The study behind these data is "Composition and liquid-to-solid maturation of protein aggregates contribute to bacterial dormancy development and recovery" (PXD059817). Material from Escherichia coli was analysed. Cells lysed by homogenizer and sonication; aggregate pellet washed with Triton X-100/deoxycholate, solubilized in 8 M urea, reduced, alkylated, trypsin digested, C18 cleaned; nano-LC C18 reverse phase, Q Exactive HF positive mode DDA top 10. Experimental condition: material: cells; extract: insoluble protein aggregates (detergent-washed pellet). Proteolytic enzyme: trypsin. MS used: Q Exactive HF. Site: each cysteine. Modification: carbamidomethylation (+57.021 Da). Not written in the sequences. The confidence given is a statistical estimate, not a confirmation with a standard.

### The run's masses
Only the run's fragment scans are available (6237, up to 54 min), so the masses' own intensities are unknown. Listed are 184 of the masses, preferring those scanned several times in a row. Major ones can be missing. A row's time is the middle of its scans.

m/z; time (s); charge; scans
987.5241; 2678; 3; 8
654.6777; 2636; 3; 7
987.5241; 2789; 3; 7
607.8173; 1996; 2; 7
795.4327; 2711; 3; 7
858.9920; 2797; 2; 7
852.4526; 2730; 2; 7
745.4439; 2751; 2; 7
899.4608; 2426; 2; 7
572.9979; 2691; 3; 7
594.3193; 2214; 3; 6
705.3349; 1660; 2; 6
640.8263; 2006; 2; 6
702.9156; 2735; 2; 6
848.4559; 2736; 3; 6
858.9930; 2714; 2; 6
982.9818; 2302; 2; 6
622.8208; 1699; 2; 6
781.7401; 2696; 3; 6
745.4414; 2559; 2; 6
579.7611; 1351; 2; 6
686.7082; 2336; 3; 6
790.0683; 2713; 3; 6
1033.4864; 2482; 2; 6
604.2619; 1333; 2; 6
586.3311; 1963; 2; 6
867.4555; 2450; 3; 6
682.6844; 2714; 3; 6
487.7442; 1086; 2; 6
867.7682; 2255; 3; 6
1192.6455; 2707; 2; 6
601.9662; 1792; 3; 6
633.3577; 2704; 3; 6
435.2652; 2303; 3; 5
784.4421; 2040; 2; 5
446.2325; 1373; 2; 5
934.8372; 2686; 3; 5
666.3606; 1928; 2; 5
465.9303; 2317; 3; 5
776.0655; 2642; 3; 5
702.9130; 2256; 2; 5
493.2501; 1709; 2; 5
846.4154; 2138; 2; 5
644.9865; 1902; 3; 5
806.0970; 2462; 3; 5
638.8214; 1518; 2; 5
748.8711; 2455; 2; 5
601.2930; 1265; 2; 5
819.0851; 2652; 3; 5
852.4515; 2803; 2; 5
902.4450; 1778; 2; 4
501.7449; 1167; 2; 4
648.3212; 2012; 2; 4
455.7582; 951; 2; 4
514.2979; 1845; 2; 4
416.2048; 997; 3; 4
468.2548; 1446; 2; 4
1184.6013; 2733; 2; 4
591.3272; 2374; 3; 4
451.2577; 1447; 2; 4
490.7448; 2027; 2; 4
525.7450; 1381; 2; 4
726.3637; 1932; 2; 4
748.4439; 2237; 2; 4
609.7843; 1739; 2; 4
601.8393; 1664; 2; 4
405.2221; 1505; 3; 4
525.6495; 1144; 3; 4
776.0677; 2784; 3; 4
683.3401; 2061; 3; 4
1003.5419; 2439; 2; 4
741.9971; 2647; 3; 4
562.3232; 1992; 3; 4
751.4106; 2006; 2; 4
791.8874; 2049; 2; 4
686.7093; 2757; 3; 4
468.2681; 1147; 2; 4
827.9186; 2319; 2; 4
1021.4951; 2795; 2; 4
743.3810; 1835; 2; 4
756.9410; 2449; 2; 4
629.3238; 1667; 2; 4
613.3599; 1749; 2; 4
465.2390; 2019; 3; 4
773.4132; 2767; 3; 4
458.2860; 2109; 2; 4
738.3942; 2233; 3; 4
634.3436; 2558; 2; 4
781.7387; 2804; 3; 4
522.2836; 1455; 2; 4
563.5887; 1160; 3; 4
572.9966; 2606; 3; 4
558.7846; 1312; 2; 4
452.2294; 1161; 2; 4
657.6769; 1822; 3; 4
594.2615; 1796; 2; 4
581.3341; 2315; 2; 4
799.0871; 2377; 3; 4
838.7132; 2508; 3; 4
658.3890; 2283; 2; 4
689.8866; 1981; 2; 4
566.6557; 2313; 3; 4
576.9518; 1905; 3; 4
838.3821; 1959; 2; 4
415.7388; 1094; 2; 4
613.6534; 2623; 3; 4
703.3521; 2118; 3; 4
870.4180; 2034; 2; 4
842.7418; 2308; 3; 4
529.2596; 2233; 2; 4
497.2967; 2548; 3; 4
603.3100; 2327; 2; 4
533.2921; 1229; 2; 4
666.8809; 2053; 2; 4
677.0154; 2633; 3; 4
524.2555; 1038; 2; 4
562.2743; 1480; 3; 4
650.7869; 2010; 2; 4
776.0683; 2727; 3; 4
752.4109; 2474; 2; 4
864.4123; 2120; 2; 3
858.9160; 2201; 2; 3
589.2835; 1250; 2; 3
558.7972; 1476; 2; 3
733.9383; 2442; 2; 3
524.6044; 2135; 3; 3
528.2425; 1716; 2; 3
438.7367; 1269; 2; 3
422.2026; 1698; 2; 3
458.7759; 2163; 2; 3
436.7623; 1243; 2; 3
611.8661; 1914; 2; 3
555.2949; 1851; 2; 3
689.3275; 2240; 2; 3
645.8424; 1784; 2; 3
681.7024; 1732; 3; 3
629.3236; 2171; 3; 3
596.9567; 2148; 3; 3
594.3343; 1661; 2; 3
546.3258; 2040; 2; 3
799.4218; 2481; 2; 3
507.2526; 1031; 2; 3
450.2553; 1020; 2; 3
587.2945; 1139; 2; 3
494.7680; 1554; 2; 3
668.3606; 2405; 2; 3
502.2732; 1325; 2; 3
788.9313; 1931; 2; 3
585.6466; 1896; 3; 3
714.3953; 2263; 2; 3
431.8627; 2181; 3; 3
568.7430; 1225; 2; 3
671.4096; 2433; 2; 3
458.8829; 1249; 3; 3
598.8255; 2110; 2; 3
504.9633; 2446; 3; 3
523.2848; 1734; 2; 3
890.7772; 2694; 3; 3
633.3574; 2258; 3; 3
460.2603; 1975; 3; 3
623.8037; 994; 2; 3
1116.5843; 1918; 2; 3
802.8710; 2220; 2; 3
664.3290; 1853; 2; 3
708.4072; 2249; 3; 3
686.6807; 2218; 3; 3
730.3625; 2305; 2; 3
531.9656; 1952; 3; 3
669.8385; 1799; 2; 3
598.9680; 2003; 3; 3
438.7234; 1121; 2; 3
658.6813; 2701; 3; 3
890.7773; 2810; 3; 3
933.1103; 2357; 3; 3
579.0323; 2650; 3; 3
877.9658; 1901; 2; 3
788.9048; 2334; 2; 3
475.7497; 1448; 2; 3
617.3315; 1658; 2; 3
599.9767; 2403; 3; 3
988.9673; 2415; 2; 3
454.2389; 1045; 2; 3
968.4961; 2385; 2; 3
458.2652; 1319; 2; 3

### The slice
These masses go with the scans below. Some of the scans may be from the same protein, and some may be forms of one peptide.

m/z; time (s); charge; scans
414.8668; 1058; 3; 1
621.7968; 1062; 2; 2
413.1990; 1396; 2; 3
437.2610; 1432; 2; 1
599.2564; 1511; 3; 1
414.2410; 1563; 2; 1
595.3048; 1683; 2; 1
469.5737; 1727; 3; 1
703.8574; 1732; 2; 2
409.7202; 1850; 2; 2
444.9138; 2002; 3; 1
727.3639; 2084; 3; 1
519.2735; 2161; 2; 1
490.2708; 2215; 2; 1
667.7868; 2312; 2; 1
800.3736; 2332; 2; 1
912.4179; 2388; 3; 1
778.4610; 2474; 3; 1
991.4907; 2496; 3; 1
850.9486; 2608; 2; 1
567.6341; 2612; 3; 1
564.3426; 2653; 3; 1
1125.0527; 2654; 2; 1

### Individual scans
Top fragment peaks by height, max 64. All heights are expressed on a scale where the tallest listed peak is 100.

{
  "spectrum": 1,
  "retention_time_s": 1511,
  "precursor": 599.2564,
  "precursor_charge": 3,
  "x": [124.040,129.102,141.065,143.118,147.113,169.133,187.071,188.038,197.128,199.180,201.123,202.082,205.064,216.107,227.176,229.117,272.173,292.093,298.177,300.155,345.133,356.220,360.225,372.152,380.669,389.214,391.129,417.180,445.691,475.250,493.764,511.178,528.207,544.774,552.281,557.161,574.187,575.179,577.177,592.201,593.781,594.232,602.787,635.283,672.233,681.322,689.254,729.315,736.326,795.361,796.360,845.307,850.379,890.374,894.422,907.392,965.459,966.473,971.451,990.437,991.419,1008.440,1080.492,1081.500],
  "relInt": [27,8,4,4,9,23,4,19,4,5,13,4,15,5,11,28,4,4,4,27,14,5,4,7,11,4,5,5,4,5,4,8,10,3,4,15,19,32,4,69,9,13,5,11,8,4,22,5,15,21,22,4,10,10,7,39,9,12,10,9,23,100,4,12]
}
Match: GM[+15.9949]GESNPVTGNTCDNVK
How sure: 99%
Competing matches: none
Protein: Outer membrane protein A (ompA, P0A911)
Peak annotations: 1008.44: y9+ | 592.20: b6+ | 907.39: y8+ | 575.18: b6-NH3+ | 991.42: y9-NH3+ | 169.13: int PV-CO | 796.36: y15++ | 689.25: b7+ | 574.19: b6-H2O+ | 736.33: y6+ | 205.06: b2+ | 201.12: int VT | 635.28: y5+ | 890.37: y8-NH3+ | 528.21: b6-CH4SO+ | 850.38: y7+ | 147.11: y1+ | 593.78: y11-H2O++ | 990.44: y9-H2O+ | 672.23: b7-NH3+ | 129.10: y1-H2O+ | 417.18: y7-NH3++ | 602.79: y11++ | 391.13: b4+ | 475.25: y4+ | 445.69: y8-NH3++ | 197.13: int PV | 298.18: int PVT | 202.08: int SN | 141.07: b2-CH4SO+ | 360.23: y3+ | 187.07: int GE

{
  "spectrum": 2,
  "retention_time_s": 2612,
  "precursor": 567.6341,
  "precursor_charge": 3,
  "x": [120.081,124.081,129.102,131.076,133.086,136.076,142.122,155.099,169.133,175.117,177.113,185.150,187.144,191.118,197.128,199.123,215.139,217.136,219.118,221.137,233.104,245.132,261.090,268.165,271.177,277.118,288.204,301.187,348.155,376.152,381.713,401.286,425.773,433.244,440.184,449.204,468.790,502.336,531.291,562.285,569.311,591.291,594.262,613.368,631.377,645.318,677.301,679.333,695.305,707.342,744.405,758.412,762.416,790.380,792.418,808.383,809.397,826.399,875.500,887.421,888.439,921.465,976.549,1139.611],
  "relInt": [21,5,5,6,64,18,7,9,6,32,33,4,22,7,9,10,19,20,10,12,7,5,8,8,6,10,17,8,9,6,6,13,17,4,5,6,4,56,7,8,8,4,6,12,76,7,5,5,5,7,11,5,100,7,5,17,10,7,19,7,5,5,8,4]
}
Match: LTAFEYTIMETLIR
How sure: 99%
Competing matches: none
Protein: Transcriptional regulatory protein PhoP (phoP, Q8X738)
Peak annotations: 762.42: y6+ | 631.38: y5+ | 502.34: y4+ | 175.12: y1+ | 187.14: a2+ | 120.08: immonium F | 217.14: int IM-CO | 875.50: y7+ | 215.14: b2+ | 136.08: immonium Y | 288.20: y2+ | 808.38: b7-H2O+ | 401.29: y3+ | 613.37: y5-H2O+ | 744.41: y6-H2O+ | 277.12: int FE | 197.13: b2-H2O+ | 348.16: int AFE | 976.55: y8+ | 268.17: b3-H2O+ | 261.09: int ME | 562.29: b5+ | 707.34: b6-H2O+ | 826.40: b7+ | 449.20: int TAFE | 271.18: y2-NH3+ | 381.71: y6++ | 245.13: int IM | 440.18: int FEY | 921.47: b8-H2O+ | 433.24: b4+ | 1139.61: y9+

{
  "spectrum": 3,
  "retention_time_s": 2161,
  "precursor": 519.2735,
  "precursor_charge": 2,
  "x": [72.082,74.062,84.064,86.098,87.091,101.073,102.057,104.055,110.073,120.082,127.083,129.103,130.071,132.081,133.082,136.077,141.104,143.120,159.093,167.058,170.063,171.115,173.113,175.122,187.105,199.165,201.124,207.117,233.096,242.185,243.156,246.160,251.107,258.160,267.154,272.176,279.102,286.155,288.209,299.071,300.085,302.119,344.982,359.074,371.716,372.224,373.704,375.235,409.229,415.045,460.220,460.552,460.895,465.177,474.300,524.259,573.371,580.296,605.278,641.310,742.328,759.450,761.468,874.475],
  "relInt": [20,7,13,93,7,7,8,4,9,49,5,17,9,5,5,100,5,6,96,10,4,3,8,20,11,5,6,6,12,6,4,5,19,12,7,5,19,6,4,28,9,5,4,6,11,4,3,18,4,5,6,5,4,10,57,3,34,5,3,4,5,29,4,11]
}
Match: YDWVVSLR
How sure: 99%
Competing matches: none
Protein: GMP synthase [glutamine-hydrolyzing] (guaA, P64295)
Peak annotations: 136.08: immonium Y | 159.09: immonium W | 86.10: immonium L/I | 474.30: y4+ | 573.37: y5+ | 759.45: y6+ | 72.08: immonium V | 175.12: y1+ | 375.24: y3+ | 258.16: int WV-CO | 371.72: y6-NH3++ | 874.48: y7+ | 465.18: b3+ | 201.12: int SL | 286.16: int WV

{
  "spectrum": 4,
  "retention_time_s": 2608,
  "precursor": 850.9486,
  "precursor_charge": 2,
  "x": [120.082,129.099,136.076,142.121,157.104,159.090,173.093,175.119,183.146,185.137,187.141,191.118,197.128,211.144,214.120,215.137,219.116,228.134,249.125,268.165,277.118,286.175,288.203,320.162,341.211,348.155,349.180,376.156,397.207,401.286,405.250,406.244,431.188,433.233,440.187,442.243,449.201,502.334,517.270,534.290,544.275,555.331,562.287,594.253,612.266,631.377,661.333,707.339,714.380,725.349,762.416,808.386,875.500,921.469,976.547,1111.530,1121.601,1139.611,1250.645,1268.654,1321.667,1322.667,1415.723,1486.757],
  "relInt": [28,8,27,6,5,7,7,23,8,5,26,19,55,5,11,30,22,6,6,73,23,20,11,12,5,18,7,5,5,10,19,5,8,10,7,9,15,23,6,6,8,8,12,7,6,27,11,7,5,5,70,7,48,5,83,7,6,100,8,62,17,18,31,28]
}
The same neutral mass as scan 2, at another charge and at about the same time. The peaks in common include scan 2's y2+, y3+, y4+, y5+, y6+, y7+, y8+ and y9+.
Match: LTAFEYTIMETLIR
How sure: 99%
Competing matches: none
Protein: Transcriptional regulatory protein PhoP (phoP, Q8X738)
Peak annotations: 1139.61: y9+ | 976.55: y8+ | 268.17: b3-H2O+ | 762.42: y6+ | 1268.65: y10+ | 197.13: b2-H2O+ | 875.50: y7+ | 1415.72: y11+ | 215.14: b2+ | 1486.76: y12+ | 120.08: immonium F | 136.08: immonium Y | 631.38: y5+ | 187.14: a2+ | 277.12: int FE | 175.12: y1+ | 502.33: y4+ | 286.18: b3+ | 348.16: int AFE | 449.20: int TAFE | 320.16: int TAF | 562.29: b5+ | 288.20: y2+ | 401.29: y3+ | 544.28: b5-H2O+ | 1250.65: y10-H2O+ | 808.39: b7-H2O+ | 707.34: b6-H2O+ | 173.09: int TA | 1121.60: y9-H2O+ | 534.29: a5+ | 725.35: b6+ | 921.47: b8-H2O+

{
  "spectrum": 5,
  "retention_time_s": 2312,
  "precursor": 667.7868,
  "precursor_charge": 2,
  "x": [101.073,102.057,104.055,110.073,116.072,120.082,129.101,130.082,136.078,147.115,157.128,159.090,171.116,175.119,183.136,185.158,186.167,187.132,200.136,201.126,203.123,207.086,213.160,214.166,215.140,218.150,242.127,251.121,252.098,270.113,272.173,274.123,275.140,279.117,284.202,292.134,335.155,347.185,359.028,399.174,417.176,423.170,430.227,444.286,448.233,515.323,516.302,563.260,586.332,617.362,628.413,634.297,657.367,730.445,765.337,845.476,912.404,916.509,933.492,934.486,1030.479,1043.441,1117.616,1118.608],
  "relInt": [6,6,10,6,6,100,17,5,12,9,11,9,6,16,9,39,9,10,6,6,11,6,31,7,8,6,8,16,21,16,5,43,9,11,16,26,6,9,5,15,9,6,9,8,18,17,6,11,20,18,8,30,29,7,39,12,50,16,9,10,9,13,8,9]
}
Match: GSFMFMADLCR
How sure: 99%
Competing matches: none
Protein: Hypoxanthine phosphoribosyltransferase (hpt, P0A9M2)
Peak annotations: 120.08: immonium F | 912.40: y7+ | 765.34: y6+ | 634.30: y5+ | 448.23: y3+ | 175.12: y1+ | 1043.44: y8+ | 563.26: y4+ | 104.06: immonium M | 423.17: b4+

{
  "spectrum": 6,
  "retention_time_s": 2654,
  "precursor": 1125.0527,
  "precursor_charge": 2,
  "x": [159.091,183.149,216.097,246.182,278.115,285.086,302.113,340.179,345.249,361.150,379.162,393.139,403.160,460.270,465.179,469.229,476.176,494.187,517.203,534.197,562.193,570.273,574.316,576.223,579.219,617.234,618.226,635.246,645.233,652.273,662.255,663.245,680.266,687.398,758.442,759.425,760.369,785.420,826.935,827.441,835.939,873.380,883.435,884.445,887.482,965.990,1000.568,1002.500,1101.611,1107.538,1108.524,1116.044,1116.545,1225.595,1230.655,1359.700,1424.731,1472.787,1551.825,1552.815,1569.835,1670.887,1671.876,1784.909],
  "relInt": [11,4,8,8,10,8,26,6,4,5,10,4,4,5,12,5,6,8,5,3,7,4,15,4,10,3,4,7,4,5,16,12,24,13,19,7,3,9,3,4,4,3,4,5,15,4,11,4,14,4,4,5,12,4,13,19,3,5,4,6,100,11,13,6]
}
Match: WDYNTPIEETLEALNDVVK
How sure: 99%
Competing matches: none
Protein: 1-deoxyxylulose-5-phosphate synthase YajO (yajO, P77735)
Peak annotations: 1569.84: y14+ | 302.11: b2+ | 680.27: b5+ | 1359.70: y12+ | 758.44: y7+ | 662.26: b5-H2O+ | 574.32: y5+ | 887.48: y8+ | 1101.61: y10+ | 1230.66: y11+ | 687.40: y6+ | 1671.88: y15+ 13C | 663.25: b5-NH3+ | 1116.55: precursor-NH3++ | 465.18: b3+ | 159.09: immonium W | 1670.89: y15+ | 1000.57: y9+ | 379.16: int YNT | 278.12: int YN | 579.22: b4+ | 785.42: y14++ | 216.10: int NT | 246.18: y2+ | 494.19: int DYNT | 562.19: b4-NH3+ | 1784.91: y16+ | 1552.82: y14-NH3+ | 1116.04: precursor-H2O++ | 652.27: a5+ | 361.15: int YNT-H2O | 469.23: int PIEE | 1472.79: y13+ | 884.45: y16-NH3++ | 460.27: y4+ | 827.44: y15-NH3++ | 345.25: y3+ | 965.99: y17-NH3++ | 835.94: y15++ | 570.27: int PIEET | 393.14: int DYN | 1551.83: y14-H2O+ | 873.38: b7-NH3+ | 826.94: y15-H2O++

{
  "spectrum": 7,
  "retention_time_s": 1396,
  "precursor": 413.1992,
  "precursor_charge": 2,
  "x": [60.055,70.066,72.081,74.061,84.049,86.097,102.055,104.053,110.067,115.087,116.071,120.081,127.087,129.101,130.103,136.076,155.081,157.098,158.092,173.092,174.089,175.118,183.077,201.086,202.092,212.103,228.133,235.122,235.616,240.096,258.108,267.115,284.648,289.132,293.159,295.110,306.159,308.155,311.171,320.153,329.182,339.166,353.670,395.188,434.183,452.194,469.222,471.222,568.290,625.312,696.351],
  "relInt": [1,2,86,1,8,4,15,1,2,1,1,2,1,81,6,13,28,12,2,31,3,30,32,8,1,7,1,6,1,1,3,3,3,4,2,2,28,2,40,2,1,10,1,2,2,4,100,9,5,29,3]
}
Match: EAGVYMR
How sure: 99%
Competing matches: none
Protein: Large ribosomal subunit protein uL10 (rplJ, P0A7J5)
Peak annotations: 469.22: y3+ | 72.08: immonium V | 129.10: int GV-CO | 183.08: b2-H2O+ | 173.09: a2+ | 175.12: y1+ | 625.31: y5+ | 306.16: y2+ | 102.06: a1+ | 136.08: immonium Y | 157.10: int GV | 339.17: b4-H2O+ | 201.09: b2+ | 130.10: int GV-CO 13C | 568.29: y4+ | 452.19: y3-NH3+ | 289.13: y2-NH3+ | 267.12: int YM-CO | 258.11: b3+ | 284.65: y4++ | 696.35: y6+ | 158.09: y1-NH3+ | 295.11: int YM | 240.10: b3-H2O+ | 202.09: b2+ 13C | 228.13: int AGV | 104.05: immonium M

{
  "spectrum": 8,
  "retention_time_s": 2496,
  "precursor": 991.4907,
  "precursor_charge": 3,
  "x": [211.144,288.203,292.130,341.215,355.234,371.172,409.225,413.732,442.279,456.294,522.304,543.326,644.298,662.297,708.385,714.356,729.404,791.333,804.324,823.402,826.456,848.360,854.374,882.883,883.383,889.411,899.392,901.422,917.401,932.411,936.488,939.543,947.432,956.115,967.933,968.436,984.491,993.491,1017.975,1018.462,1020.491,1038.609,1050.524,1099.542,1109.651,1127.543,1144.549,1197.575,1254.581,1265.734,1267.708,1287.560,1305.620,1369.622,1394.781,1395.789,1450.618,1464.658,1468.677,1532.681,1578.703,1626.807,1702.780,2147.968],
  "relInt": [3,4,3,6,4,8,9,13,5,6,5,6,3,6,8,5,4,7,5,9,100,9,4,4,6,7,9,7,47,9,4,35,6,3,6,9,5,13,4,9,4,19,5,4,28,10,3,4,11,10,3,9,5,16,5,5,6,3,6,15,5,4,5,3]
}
Match: EEEREMLPLCYQEGVAVIPWSPLAR
How sure: 99%
Competing matches: none
Protein: 1-deoxyxylulose-5-phosphate synthase YajO (yajO, P77735)
Peak annotations: 826.46: y7+ | 917.40: b7+ | 939.54: y8+ | 1109.65: y10+ | 1038.61: y9+ | 413.73: y7++ | 1127.54: b9+ | 1265.73: y12+ | 968.44: b16++ 13C | 899.39: b7-H2O+ | 1287.56: b10+ | 932.41: b15++ | 371.17: int PLC | 889.41: a7+ | 543.33: y5+ | 883.38: b14++ 13C | 662.30: int PLCYQ | 967.93: b16++ | 1450.62: b11+ | 456.29: y4+ | 1395.79: y13+ 13C | 1394.78: y13+ | 804.32: b6+ | 1578.70: b12+ | 729.40: y6+ | 854.37: b13++ | 882.88: b14++ | 1099.54: a9+ | 292.13: int YQ | 211.14: int LP | 644.30: b10++

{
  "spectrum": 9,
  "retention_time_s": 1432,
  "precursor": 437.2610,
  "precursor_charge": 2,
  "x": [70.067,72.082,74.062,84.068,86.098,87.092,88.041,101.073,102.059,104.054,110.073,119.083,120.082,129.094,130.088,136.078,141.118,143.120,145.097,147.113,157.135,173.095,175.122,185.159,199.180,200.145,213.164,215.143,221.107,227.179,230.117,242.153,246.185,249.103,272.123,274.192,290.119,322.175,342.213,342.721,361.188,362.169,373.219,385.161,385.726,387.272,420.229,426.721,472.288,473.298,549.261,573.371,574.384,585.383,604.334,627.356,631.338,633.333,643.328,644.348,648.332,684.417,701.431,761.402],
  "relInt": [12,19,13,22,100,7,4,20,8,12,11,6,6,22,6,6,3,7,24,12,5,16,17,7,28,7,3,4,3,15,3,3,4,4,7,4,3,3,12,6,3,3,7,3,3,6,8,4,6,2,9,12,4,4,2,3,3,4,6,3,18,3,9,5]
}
Match: TAQSVLVR
How sure: 98%
Competing matches: none
Protein: RNA polymerase-associated protein RapA (rapA, P60241)
Peak annotations: 86.10: immonium L/I | 145.10: a2+ | 101.07: immonium Q | 72.08: immonium V | 175.12: y1+ | 173.10: b2+ | 74.06: a1+ | 573.37: y5+ | 342.21: y6-H2O++ | 701.43: y6+ | 387.27: y3+ | 274.19: y2+ | 684.42: y6-NH3+

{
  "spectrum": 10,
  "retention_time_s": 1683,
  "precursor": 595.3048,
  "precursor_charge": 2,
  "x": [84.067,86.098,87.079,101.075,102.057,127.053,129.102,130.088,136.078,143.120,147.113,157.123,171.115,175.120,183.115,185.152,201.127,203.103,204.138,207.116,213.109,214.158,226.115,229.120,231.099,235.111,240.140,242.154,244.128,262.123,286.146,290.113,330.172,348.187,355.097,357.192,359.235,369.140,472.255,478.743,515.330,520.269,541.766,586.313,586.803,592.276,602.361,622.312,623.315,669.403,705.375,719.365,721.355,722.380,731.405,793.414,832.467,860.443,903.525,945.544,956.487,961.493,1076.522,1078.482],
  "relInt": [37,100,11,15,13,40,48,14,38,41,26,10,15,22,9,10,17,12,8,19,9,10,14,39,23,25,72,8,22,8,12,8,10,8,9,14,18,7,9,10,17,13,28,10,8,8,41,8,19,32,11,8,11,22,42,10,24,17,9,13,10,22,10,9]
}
Match: LDTEESGVALR
How sure: 99%
Competing matches: none
Protein: RNA polymerase-associated protein RapA (rapA, P60241)
Peak annotations: 86.10: immonium L/I | 731.41: y7+ | 602.36: y6+ | 229.12: b2+ | 961.49: y9+ | 244.13: int SGV | 175.12: y1+ | 359.24: y3+ | 201.13: a2+ | 515.33: y5+ | 860.44: y8+ | 586.31: precursor-H2O++ | 1076.52: y10+ | 330.17: b3+ | 586.80: precursor-NH3++

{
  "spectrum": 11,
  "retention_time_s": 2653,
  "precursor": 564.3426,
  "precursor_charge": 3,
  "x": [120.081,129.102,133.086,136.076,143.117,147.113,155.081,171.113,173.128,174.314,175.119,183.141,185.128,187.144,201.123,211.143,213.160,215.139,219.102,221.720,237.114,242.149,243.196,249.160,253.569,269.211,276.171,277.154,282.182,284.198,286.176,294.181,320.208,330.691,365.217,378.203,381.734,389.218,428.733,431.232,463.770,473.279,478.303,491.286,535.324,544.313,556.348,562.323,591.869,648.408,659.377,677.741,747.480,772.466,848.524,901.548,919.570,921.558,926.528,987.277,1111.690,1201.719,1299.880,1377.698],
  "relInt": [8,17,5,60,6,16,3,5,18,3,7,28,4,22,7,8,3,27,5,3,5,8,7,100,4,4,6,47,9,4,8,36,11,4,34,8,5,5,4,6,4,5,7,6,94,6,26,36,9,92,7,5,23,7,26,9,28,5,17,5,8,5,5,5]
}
Match: YITLAPIATVLGLAFK
How sure: 99%
Competing matches: none
Protein: Acyl-coenzyme A dehydrogenase (fadE, Q8X7R2)
Peak annotations: 249.16: a2+ | 535.32: y5+ | 648.41: y6+ | 136.08: immonium Y | 277.15: b2+ | 294.18: y2+ | 562.32: b5+ | 365.22: y3+ | 919.57: y9+ | 215.14: int IT | 848.52: y8+ | 556.35: y11-H2O++ | 747.48: y7+ | 187.14: int IT-CO | 173.13: int TV-CO | 129.10: y1-H2O+ | 926.53: b9-H2O+ | 147.11: y1+ | 591.87: y12-H2O++ | 282.18: int LAP | 901.55: y9-H2O+ | 242.15: int GLA | 1111.69: y11-H2O+ | 378.20: b3+ | 120.08: immonium F | 211.14: int PI | 286.18: int TLA | 201.12: int TV | 659.38: b6+ | 772.47: b7+ | 478.30: y4+ | 276.17: y2-H2O+ | 143.12: int LG-CO | 544.31: b5-H2O+ | 491.29: b4+ | 171.11: int LG | 473.28: b4-H2O+ | 389.22: int GLAF | 284.20: int LGL | 185.13: int LA | 213.16: int VL

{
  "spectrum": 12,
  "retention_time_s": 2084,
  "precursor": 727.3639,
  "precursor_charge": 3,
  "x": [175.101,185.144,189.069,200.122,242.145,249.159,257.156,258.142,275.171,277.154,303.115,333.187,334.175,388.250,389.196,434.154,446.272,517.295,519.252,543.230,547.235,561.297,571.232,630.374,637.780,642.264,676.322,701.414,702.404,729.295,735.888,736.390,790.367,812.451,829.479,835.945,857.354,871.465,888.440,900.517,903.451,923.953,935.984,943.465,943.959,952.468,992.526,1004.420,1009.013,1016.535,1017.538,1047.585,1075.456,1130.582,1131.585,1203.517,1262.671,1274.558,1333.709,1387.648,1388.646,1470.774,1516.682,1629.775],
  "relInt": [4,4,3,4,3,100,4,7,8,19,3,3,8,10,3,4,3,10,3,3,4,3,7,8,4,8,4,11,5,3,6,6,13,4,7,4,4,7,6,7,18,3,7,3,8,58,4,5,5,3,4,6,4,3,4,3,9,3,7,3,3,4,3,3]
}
Match: YIGASSMHASQFAQALELQK
How sure: 99%
Competing matches: none
Protein: 1-deoxyxylulose-5-phosphate synthase YajO (yajO, P77735)
Peak annotations: 249.16: a2+ | 952.47: y18++ | 277.15: b2+ | 701.41: y6+ | 388.25: y3+ | 517.30: y4+ | 1262.67: y11+ | 630.37: y5+ | 943.96: y18-NH3++ | 275.17: y2+ | 334.18: b3+ | 900.52: y8+ | 1333.71: y12+ | 829.48: y7+ | 258.14: y2-NH3+ | 888.44: y16++ | 736.39: y13++ 13C | 1047.59: y9+ | 735.89: y13++ | 1009.01: y19++ | 676.32: b13++ | 812.45: y7-NH3+ | 1470.77: y13+ | 943.47: y18-H2O++ | 923.95: y17++

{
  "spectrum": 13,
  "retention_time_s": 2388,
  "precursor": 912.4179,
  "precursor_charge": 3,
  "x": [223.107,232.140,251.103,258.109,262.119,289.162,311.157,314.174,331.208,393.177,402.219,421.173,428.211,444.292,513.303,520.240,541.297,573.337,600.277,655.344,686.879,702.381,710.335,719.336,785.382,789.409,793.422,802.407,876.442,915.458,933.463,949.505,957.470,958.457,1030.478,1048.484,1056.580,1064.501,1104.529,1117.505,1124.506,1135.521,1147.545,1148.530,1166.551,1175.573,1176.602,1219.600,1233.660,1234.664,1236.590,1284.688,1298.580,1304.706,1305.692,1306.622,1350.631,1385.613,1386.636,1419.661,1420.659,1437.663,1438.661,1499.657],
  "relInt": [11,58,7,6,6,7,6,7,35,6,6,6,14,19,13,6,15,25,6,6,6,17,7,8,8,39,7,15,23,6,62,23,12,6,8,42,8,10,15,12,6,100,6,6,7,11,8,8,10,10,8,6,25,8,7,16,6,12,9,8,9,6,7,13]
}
Match: ALEGGINFFDTANSYSDGSSEEIVGR
How sure: 99%
Competing matches: none
Protein: 1-deoxyxylulose-5-phosphate synthase YajO (yajO, P77735)
Peak annotations: 1135.52: y11+ | 933.46: y9+ | 232.14: y2+ | 1048.48: y10+ | 789.41: y7+ | 331.21: y3+ | 573.34: y5+ | 1298.58: y12+ | 876.44: y8+ | 444.29: y4+ | 702.38: y6+ | 802.41: b8+ | 541.30: b6+ | 428.21: b5+ | 513.30: a6+ | 1499.66: y14+ | 1385.61: y13+ | 1117.51: y11-H2O+ | 223.11: int SY-CO | 1064.50: b10+ | 1420.66: b14-H2O+ 13C | 1419.66: b14-H2O+ | 1030.48: y10-H2O+ | 785.38: b8-NH3+ | 1236.59: b12+ | 251.10: int SY | 1438.66: b14+ 13C | 314.17: b3+ | 655.34: b7+ | 1437.66: b14+ | 1148.53: b11-NH3+ | 1350.63: b13+ | 262.12: int NF | 915.46: y9-H2O+ | 1147.55: b11-H2O+

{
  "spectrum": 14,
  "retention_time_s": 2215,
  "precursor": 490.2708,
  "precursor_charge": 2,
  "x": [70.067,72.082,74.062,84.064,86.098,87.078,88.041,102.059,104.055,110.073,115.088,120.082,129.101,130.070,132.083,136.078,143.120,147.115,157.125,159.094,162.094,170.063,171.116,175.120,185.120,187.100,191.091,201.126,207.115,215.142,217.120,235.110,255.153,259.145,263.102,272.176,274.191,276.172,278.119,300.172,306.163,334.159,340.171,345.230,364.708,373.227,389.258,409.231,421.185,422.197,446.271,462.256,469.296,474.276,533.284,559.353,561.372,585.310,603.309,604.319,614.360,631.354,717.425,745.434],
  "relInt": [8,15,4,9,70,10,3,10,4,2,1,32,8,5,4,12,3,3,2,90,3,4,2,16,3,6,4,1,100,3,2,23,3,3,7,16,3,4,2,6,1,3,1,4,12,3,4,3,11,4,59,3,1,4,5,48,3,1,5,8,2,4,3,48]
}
Match: SFWLGLTR
How sure: 99%
Competing matches: none
Protein: Acyl-coenzyme A dehydrogenase (fadE, Q8X7R2)
Peak annotations: 207.12: a2+ | 159.09: immonium W | 86.10: immonium L/I | 446.27: y4+ | 745.43: y6+ | 559.35: y5+ | 120.08: immonium F | 235.11: b2+ | 175.12: y1+ | 272.18: int WL-CO | 364.71: y6-NH3++ | 421.19: b3+ | 300.17: int WL | 74.06: immonium T | 389.26: y3+ | 276.17: y2+ | 373.23: y6++ | 259.15: y2-NH3+ | 215.14: int LT | 334.16: int FW | 306.16: int FW-CO

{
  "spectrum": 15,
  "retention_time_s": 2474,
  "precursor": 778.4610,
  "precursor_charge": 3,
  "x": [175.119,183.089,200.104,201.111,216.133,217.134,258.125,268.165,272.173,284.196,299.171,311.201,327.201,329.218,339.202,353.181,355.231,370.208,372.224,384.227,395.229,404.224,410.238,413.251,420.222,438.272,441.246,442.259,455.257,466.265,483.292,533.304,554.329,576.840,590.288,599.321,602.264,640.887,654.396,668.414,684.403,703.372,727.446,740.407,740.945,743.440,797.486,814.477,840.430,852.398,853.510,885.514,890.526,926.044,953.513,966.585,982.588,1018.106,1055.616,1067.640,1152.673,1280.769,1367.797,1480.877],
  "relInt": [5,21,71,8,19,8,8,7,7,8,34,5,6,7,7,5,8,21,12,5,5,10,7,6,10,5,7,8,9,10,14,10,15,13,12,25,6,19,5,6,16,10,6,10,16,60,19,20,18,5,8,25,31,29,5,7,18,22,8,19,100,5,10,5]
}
Match: AQVALAWLLSKPGIAAPIIGTSR
How sure: 99%
Competing matches: none
Protein: 1-deoxyxylulose-5-phosphate synthase YajO (yajO, P77735)
Peak annotations: 1152.67: y12+ | 200.10: b2+ | 743.44: y7+ | 299.17: b3+ | 890.53: y17++ | 926.04: y18++ | 885.51: y9+ | 1018.11: y20++ | 370.21: b4+ | 814.48: y8+ | 1067.64: y21++ | 216.13: int SK | 640.89: y13++ | 797.49: y16++ | 982.59: y19++ | 740.95: y15++ | 684.40: y14++ | 554.33: b6+ | 483.29: b5+ | 576.84: y12++ | 372.22: y7++ | 466.27: b5-NH3+ | 1367.80: y14+ | 533.30: y5+ | 740.41: b7+ | 420.22: y4+ | 1055.62: y11+ | 284.20: int VAL | 258.13: int AW | 355.23: int VALA | 329.22: int LSK | 410.24: int PGIAA | 966.59: b9+ | 268.17: int PGI | 339.20: int PGIA | 353.18: b4-NH3+ | 175.12: y1+ | 1480.88: y15+ | 1280.77: y13+

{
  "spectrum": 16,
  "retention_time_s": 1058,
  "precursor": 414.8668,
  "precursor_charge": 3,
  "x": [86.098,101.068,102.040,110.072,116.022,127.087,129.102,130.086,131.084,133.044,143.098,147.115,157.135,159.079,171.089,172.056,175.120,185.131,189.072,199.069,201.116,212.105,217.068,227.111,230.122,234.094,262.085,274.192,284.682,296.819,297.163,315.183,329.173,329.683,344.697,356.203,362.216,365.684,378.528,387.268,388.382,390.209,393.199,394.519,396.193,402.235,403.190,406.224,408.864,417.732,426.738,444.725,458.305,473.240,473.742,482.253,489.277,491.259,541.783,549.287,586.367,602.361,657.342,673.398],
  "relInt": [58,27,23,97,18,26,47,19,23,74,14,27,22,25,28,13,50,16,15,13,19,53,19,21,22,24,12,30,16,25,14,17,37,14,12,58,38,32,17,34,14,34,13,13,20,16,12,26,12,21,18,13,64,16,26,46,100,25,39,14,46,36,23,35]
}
Match: CTEEHQAIVR
How sure: 99%
Competing matches: none
Protein: Uncharacterized protein YggL (yggL, P38521)
Peak annotations: 110.07: immonium H | 133.04: a1+ | 458.31: y4+ | 86.10: immonium L/I | 175.12: y1+ | 586.37: y5+ | 482.25: y8-H2O++ | 541.78: y9++ | 362.22: y6++ | 387.27: y3+ | 491.26: y8++ | 417.73: y7-H2O++ | 426.74: y7++ | 262.09: b2+ | 408.86: precursor-H2O+++

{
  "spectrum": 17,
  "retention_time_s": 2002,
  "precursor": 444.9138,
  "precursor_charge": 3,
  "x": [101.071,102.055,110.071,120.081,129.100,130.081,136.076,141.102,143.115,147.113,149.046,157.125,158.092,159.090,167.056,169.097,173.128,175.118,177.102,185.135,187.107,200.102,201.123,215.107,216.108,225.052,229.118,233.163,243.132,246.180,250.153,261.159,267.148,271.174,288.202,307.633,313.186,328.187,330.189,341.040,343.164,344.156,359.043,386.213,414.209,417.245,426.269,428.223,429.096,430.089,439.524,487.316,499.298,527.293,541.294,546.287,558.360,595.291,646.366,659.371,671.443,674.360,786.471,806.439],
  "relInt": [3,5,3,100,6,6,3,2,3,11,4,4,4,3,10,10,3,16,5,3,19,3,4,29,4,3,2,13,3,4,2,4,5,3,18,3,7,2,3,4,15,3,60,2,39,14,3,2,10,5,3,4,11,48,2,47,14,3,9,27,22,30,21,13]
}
Match: RADAIFIEELR
How sure: 99%
Competing matches: none
Protein: GMP synthase [glutamine-hydrolyzing] (guaA, P64295)
Peak annotations: 120.08: immonium F | 527.29: b5+ | 546.29: y4+ | 414.21: b4+ | 674.36: b6+ | 659.37: y5+ | 288.20: y2+ | 175.12: y1+ | 417.25: y3+ | 806.44: y6+ | 233.16: int IF-CO | 499.30: a5+ | 646.37: a6+ | 102.06: immonium E | 261.16: int IF | 158.09: y1-NH3+ | 330.19: y5++ | 243.13: int IE | 271.17: y2-NH3+ | 386.21: a4+

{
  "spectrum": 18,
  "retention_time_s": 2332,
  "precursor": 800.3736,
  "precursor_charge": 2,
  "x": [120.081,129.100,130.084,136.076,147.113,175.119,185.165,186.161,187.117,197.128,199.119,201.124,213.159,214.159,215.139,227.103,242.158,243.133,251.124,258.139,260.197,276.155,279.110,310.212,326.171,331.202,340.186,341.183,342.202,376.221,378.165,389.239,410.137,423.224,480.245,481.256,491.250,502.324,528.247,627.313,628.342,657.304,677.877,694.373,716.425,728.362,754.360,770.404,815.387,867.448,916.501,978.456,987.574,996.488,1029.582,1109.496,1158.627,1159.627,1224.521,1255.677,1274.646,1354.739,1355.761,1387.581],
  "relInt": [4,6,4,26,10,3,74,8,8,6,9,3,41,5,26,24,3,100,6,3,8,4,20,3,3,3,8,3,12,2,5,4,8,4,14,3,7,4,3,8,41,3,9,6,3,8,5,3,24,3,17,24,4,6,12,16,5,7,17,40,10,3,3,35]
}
Match: LVYDMYSTFGFEK
How sure: 99%
Competing matches: none
Protein: Threonine--tRNA ligase (thrS, Q8XE27)
Peak annotations: 185.17: a2+ | 213.16: b2+ | 1387.58: y11+ | 136.08: immonium Y | 978.46: y8+ | 815.39: y7+ | 1224.52: y10+ | 1109.50: y9+ | 480.25: y4+ | 147.11: y1+ | 627.31: y5+ | 728.36: y6+ | 410.14: int YDM | 491.25: b4+ | 129.10: y1-H2O+ | 378.17: int VYD | 120.08: immonium F | 130.08: y1-NH3+ | 423.22: y3+ | 276.16: y2+ | 376.22: b3+
Apparently also in the isolation window: IEVPEIGEEVIEIK [z=2] - 243.13: b2+ | 260.20: y2+ | 342.20: b3+ | 389.24: y3+ | 502.32: y4+ | 867.45: b8+ | 916.50: y8+ | 996.49: b9+ | 1029.58: y9+ | 1158.63: y10+ | 1255.68: y11+ | 1354.74: y12+

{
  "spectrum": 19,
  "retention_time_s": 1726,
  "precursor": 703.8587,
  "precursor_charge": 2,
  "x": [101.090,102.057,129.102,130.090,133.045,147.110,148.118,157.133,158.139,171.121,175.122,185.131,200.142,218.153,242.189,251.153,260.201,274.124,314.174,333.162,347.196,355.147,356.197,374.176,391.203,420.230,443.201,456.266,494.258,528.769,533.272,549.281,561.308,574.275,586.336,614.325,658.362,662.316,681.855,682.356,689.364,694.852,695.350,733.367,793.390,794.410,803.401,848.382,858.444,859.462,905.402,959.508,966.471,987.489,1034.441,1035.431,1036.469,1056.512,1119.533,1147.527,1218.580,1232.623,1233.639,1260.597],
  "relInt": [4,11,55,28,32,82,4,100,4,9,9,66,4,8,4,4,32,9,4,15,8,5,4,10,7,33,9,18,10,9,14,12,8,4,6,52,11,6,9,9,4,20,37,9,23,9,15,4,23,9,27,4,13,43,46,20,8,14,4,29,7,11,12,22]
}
Match: RAVEGTPFECLK
How sure: 99%
Competing matches: none
Protein: Large ribosomal subunit protein uL10 (rplJ, P0A7J5)
Peak annotations: 129.10: y1-H2O+ | 614.33: b6+ | 987.49: b9+ | 695.35: precursor-NH3++ | 420.23: y3+ | 133.05: immonium C(cam) | 260.20: y2+ | 1147.53: b10+ | 858.44: b8+ | 793.39: y6+ | 1260.60: b11+ | 694.85: precursor-H2O++ | 456.27: b4+ | 549.28: y4+ | 1232.62: y11-H2O+ | 102.06: immonium E | 494.26: b9++ | 374.18: int PFE | 347.20: b7-H2O++ | 586.34: a6+ | 242.19: y2-H2O+ | 356.20: b7++ | 574.28: b10++ | 1119.53: a10+

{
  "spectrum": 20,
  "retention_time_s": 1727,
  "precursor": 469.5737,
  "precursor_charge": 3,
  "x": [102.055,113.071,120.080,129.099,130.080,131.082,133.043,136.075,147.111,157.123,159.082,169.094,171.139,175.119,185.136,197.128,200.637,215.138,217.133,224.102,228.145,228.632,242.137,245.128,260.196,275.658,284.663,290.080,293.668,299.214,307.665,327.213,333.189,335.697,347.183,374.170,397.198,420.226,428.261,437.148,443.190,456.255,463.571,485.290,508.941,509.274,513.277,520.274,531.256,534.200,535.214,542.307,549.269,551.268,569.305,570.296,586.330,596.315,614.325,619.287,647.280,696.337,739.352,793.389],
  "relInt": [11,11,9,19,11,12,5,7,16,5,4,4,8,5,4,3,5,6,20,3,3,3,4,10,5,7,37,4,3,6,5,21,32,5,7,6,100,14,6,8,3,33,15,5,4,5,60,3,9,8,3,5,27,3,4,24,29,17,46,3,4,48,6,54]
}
Same neutral mass as scan 19, in a different charge state and at about the same time. The peaks in common include that scan's b4+, b6+, y2+, y3+, y4+ and y6+.
Match: RAVEGTPFECLK
How sure: 99%
Competing matches: none
Protein: Large ribosomal subunit protein uL10 (rplJ, P0A7J5)
Peak annotations: 397.20: y6++ | 513.28: b5+ | 793.39: y6+ | 696.34: y5+ | 614.33: b6+ | 456.26: b4+ | 586.33: a6+ | 549.27: y4+ | 327.21: b3+ | 217.13: int PF-CO | 596.32: b6-H2O+ | 147.11: y1+ | 463.57: precursor-H2O+++ | 420.23: y3+ | 102.06: immonium E | 245.13: int PF | 120.08: immonium F | 531.26: y4-H2O+ | 534.20: int PFEC | 437.15: int FEC | 347.18: b7-H2O++ | 374.17: int PFE | 428.26: a4+ | 133.04: immonium C(cam) | 260.20: y2+ | 307.67: b6++ | 647.28: int PFECL | 290.08: int EC | 228.63: b4++ | 228.15: b2+

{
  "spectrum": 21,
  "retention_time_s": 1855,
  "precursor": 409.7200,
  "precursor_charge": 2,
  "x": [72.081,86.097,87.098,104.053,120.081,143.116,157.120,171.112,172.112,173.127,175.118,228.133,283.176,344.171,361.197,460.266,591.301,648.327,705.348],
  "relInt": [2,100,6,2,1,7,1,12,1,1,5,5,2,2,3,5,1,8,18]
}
Match: LGGMVWR
How sure: 99%
Competing matches: none
Protein: Outer membrane protein A (ompA, P0A911)
Peak annotations: 86.10: immonium L/I | 705.35: y6+ | 171.11: b2+ | 648.33: y5+ | 143.12: a2+ | 228.13: b3+ | 460.27: y3+ | 175.12: y1+ | 361.20: y2+ | 104.05: immonium M | 344.17: y2-NH3+ | 72.08: immonium V | 591.30: y4+

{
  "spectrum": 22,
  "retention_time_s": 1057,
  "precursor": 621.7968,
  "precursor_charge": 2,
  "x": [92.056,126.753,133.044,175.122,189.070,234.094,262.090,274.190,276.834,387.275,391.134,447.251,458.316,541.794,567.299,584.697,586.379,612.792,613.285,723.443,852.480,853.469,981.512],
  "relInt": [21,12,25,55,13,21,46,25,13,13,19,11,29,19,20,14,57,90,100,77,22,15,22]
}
The same neutral mass as scan 16, at another charge and at about the same time. Shared peaks include scan 16's b2+, y1+, y3+, y4+, y5+ and y9++.
Match: CTEEHQAIVR
How sure: 99%
Competing matches: none
Protein: Uncharacterized protein YggL (yggL, P38521)
Peak annotations: 613.29: precursor-NH3++ | 723.44: y6+ | 586.38: y5+ | 175.12: y1+ | 262.09: b2+ | 458.32: y4+ | 274.19: y2+ | 133.04: a1+ | 852.48: y7+ | 981.51: y8+ | 234.09: a2+ | 541.79: y9++ | 391.13: b3+ | 387.28: y3+

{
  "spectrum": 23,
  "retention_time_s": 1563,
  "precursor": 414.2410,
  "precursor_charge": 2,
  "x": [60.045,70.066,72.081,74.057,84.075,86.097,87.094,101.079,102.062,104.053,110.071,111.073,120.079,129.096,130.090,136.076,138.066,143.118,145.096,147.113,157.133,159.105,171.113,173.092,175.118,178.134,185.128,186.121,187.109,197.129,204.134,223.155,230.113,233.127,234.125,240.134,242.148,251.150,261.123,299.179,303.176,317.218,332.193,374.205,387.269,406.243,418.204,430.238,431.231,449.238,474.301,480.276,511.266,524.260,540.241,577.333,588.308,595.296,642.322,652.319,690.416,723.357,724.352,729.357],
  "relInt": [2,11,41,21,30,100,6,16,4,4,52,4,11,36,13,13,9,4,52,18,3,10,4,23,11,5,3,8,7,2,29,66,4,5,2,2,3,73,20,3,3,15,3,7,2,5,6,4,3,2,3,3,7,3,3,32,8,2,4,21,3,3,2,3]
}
Match: HLPYIGK
How sure: 99%
Competing matches: none
Protein: Hypoxanthine phosphoribosyltransferase (hpt, P0A9M2)
Peak annotations: 86.10: immonium L/I | 251.15: b2+ | 223.16: a2+ | 110.07: immonium H | 577.33: y5+ | 204.13: y2+ | 261.12: int PY | 147.11: y1+ | 317.22: y3+ | 136.08: immonium Y | 70.07: immonium P | 374.21: int LPY | 187.11: y2-NH3+ | 511.27: b4+ | 233.13: int PY-CO | 143.12: int IG-CO | 171.11: int IG | 111.07: immonium H 13C | 480.28: y4+ | 690.42: y6+ | 431.23: int PYIG
Apparently also in the isolation window: TAGAYWR [z=2] - 173.09: b2+ | 175.12: y1+ | 230.11: b3+ | 524.26: y3+ | 595.30: y4+ | 652.32: y5+ | 723.36: y6+

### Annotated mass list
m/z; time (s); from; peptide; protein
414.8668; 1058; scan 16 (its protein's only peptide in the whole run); CTEEHQAIVR; yggL (rests on one peptide)
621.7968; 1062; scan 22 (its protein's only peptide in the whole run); CTEEHQAIVR; yggL (rests on one peptide)
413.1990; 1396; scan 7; EAGVYMR; rplJ
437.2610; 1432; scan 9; TAQSVLVR; rapA
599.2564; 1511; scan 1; GM[+15.9949]GESNPVTGNTCDNVK; ompA
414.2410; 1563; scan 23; HLPYIGK; hpt
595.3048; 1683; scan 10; LDTEESGVALR; rapA
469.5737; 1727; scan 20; RAVEGTPFECLK; rplJ
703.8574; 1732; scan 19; RAVEGTPFECLK; rplJ
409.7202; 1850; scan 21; LGGMVWR; ompA
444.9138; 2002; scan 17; RADAIFIEELR; guaA
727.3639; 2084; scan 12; YIGASSMHASQFAQALELQK; yajO
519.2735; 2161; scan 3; YDWVVSLR; guaA
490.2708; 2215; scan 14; SFWLGLTR; fadE
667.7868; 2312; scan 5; GSFMFMADLCR; hpt
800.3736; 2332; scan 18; LVYDMYSTFGFEK; thrS
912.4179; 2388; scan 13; ALEGGINFFDTANSYSDGSSEEIVGR; yajO
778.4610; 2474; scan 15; AQVALAWLLSKPGIAAPIIGTSR; yajO
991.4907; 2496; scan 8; EEEREMLPLCYQEGVAVIPWSPLAR; yajO
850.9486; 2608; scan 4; LTAFEYTIMETLIR; phoP
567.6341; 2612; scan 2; LTAFEYTIMETLIR; phoP
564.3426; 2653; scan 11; YITLAPIATVLGLAFK; fadE
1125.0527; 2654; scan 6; WDYNTPIEETLEALNDVVK; yajO

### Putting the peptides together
- Scans 1 and 21: 2 peptides of Outer membrane protein A (ompA, P0A911). These scans cover residues 118-124 and 299-315 of its 346 residues.
- Scans 3 and 17: 2 peptides of GMP synthase [glutamine-hydrolyzing] (guaA, P64295). These scans cover residues 426-436 and 466-473 of its 525 residues.
- Scans 5 and 23: 2 peptides of Hypoxanthine phosphoribosyltransferase (hpt, P0A9M2). These scans cover residues 44-54 and 166-172 of its 178 residues.
- Scans 6, 8, 12, 13 and 15: 5 peptides of 1-deoxyxylulose-5-phosphate synthase YajO (yajO, P77735). These scans cover residues 47-72, 129-147, 153-172, 192-216 and 266-288 of its 324 residues.
- Scans 7, 19 and 20: 2 peptides of Large ribosomal subunit protein uL10 (rplJ, P0A7J5). These scans cover residues 47-53 and 62-73 of its 165 residues.
- Scans 9 and 10: 2 peptides of RNA polymerase-associated protein RapA (rapA, P60241). These scans cover residues 88-98 and 616-623 of its 968 residues.
- Scans 11 and 14: 2 peptides of Acyl-coenzyme A dehydrogenase (fadE, Q8X7R2). These scans cover residues 279-294 and 553-560 of its 814 residues.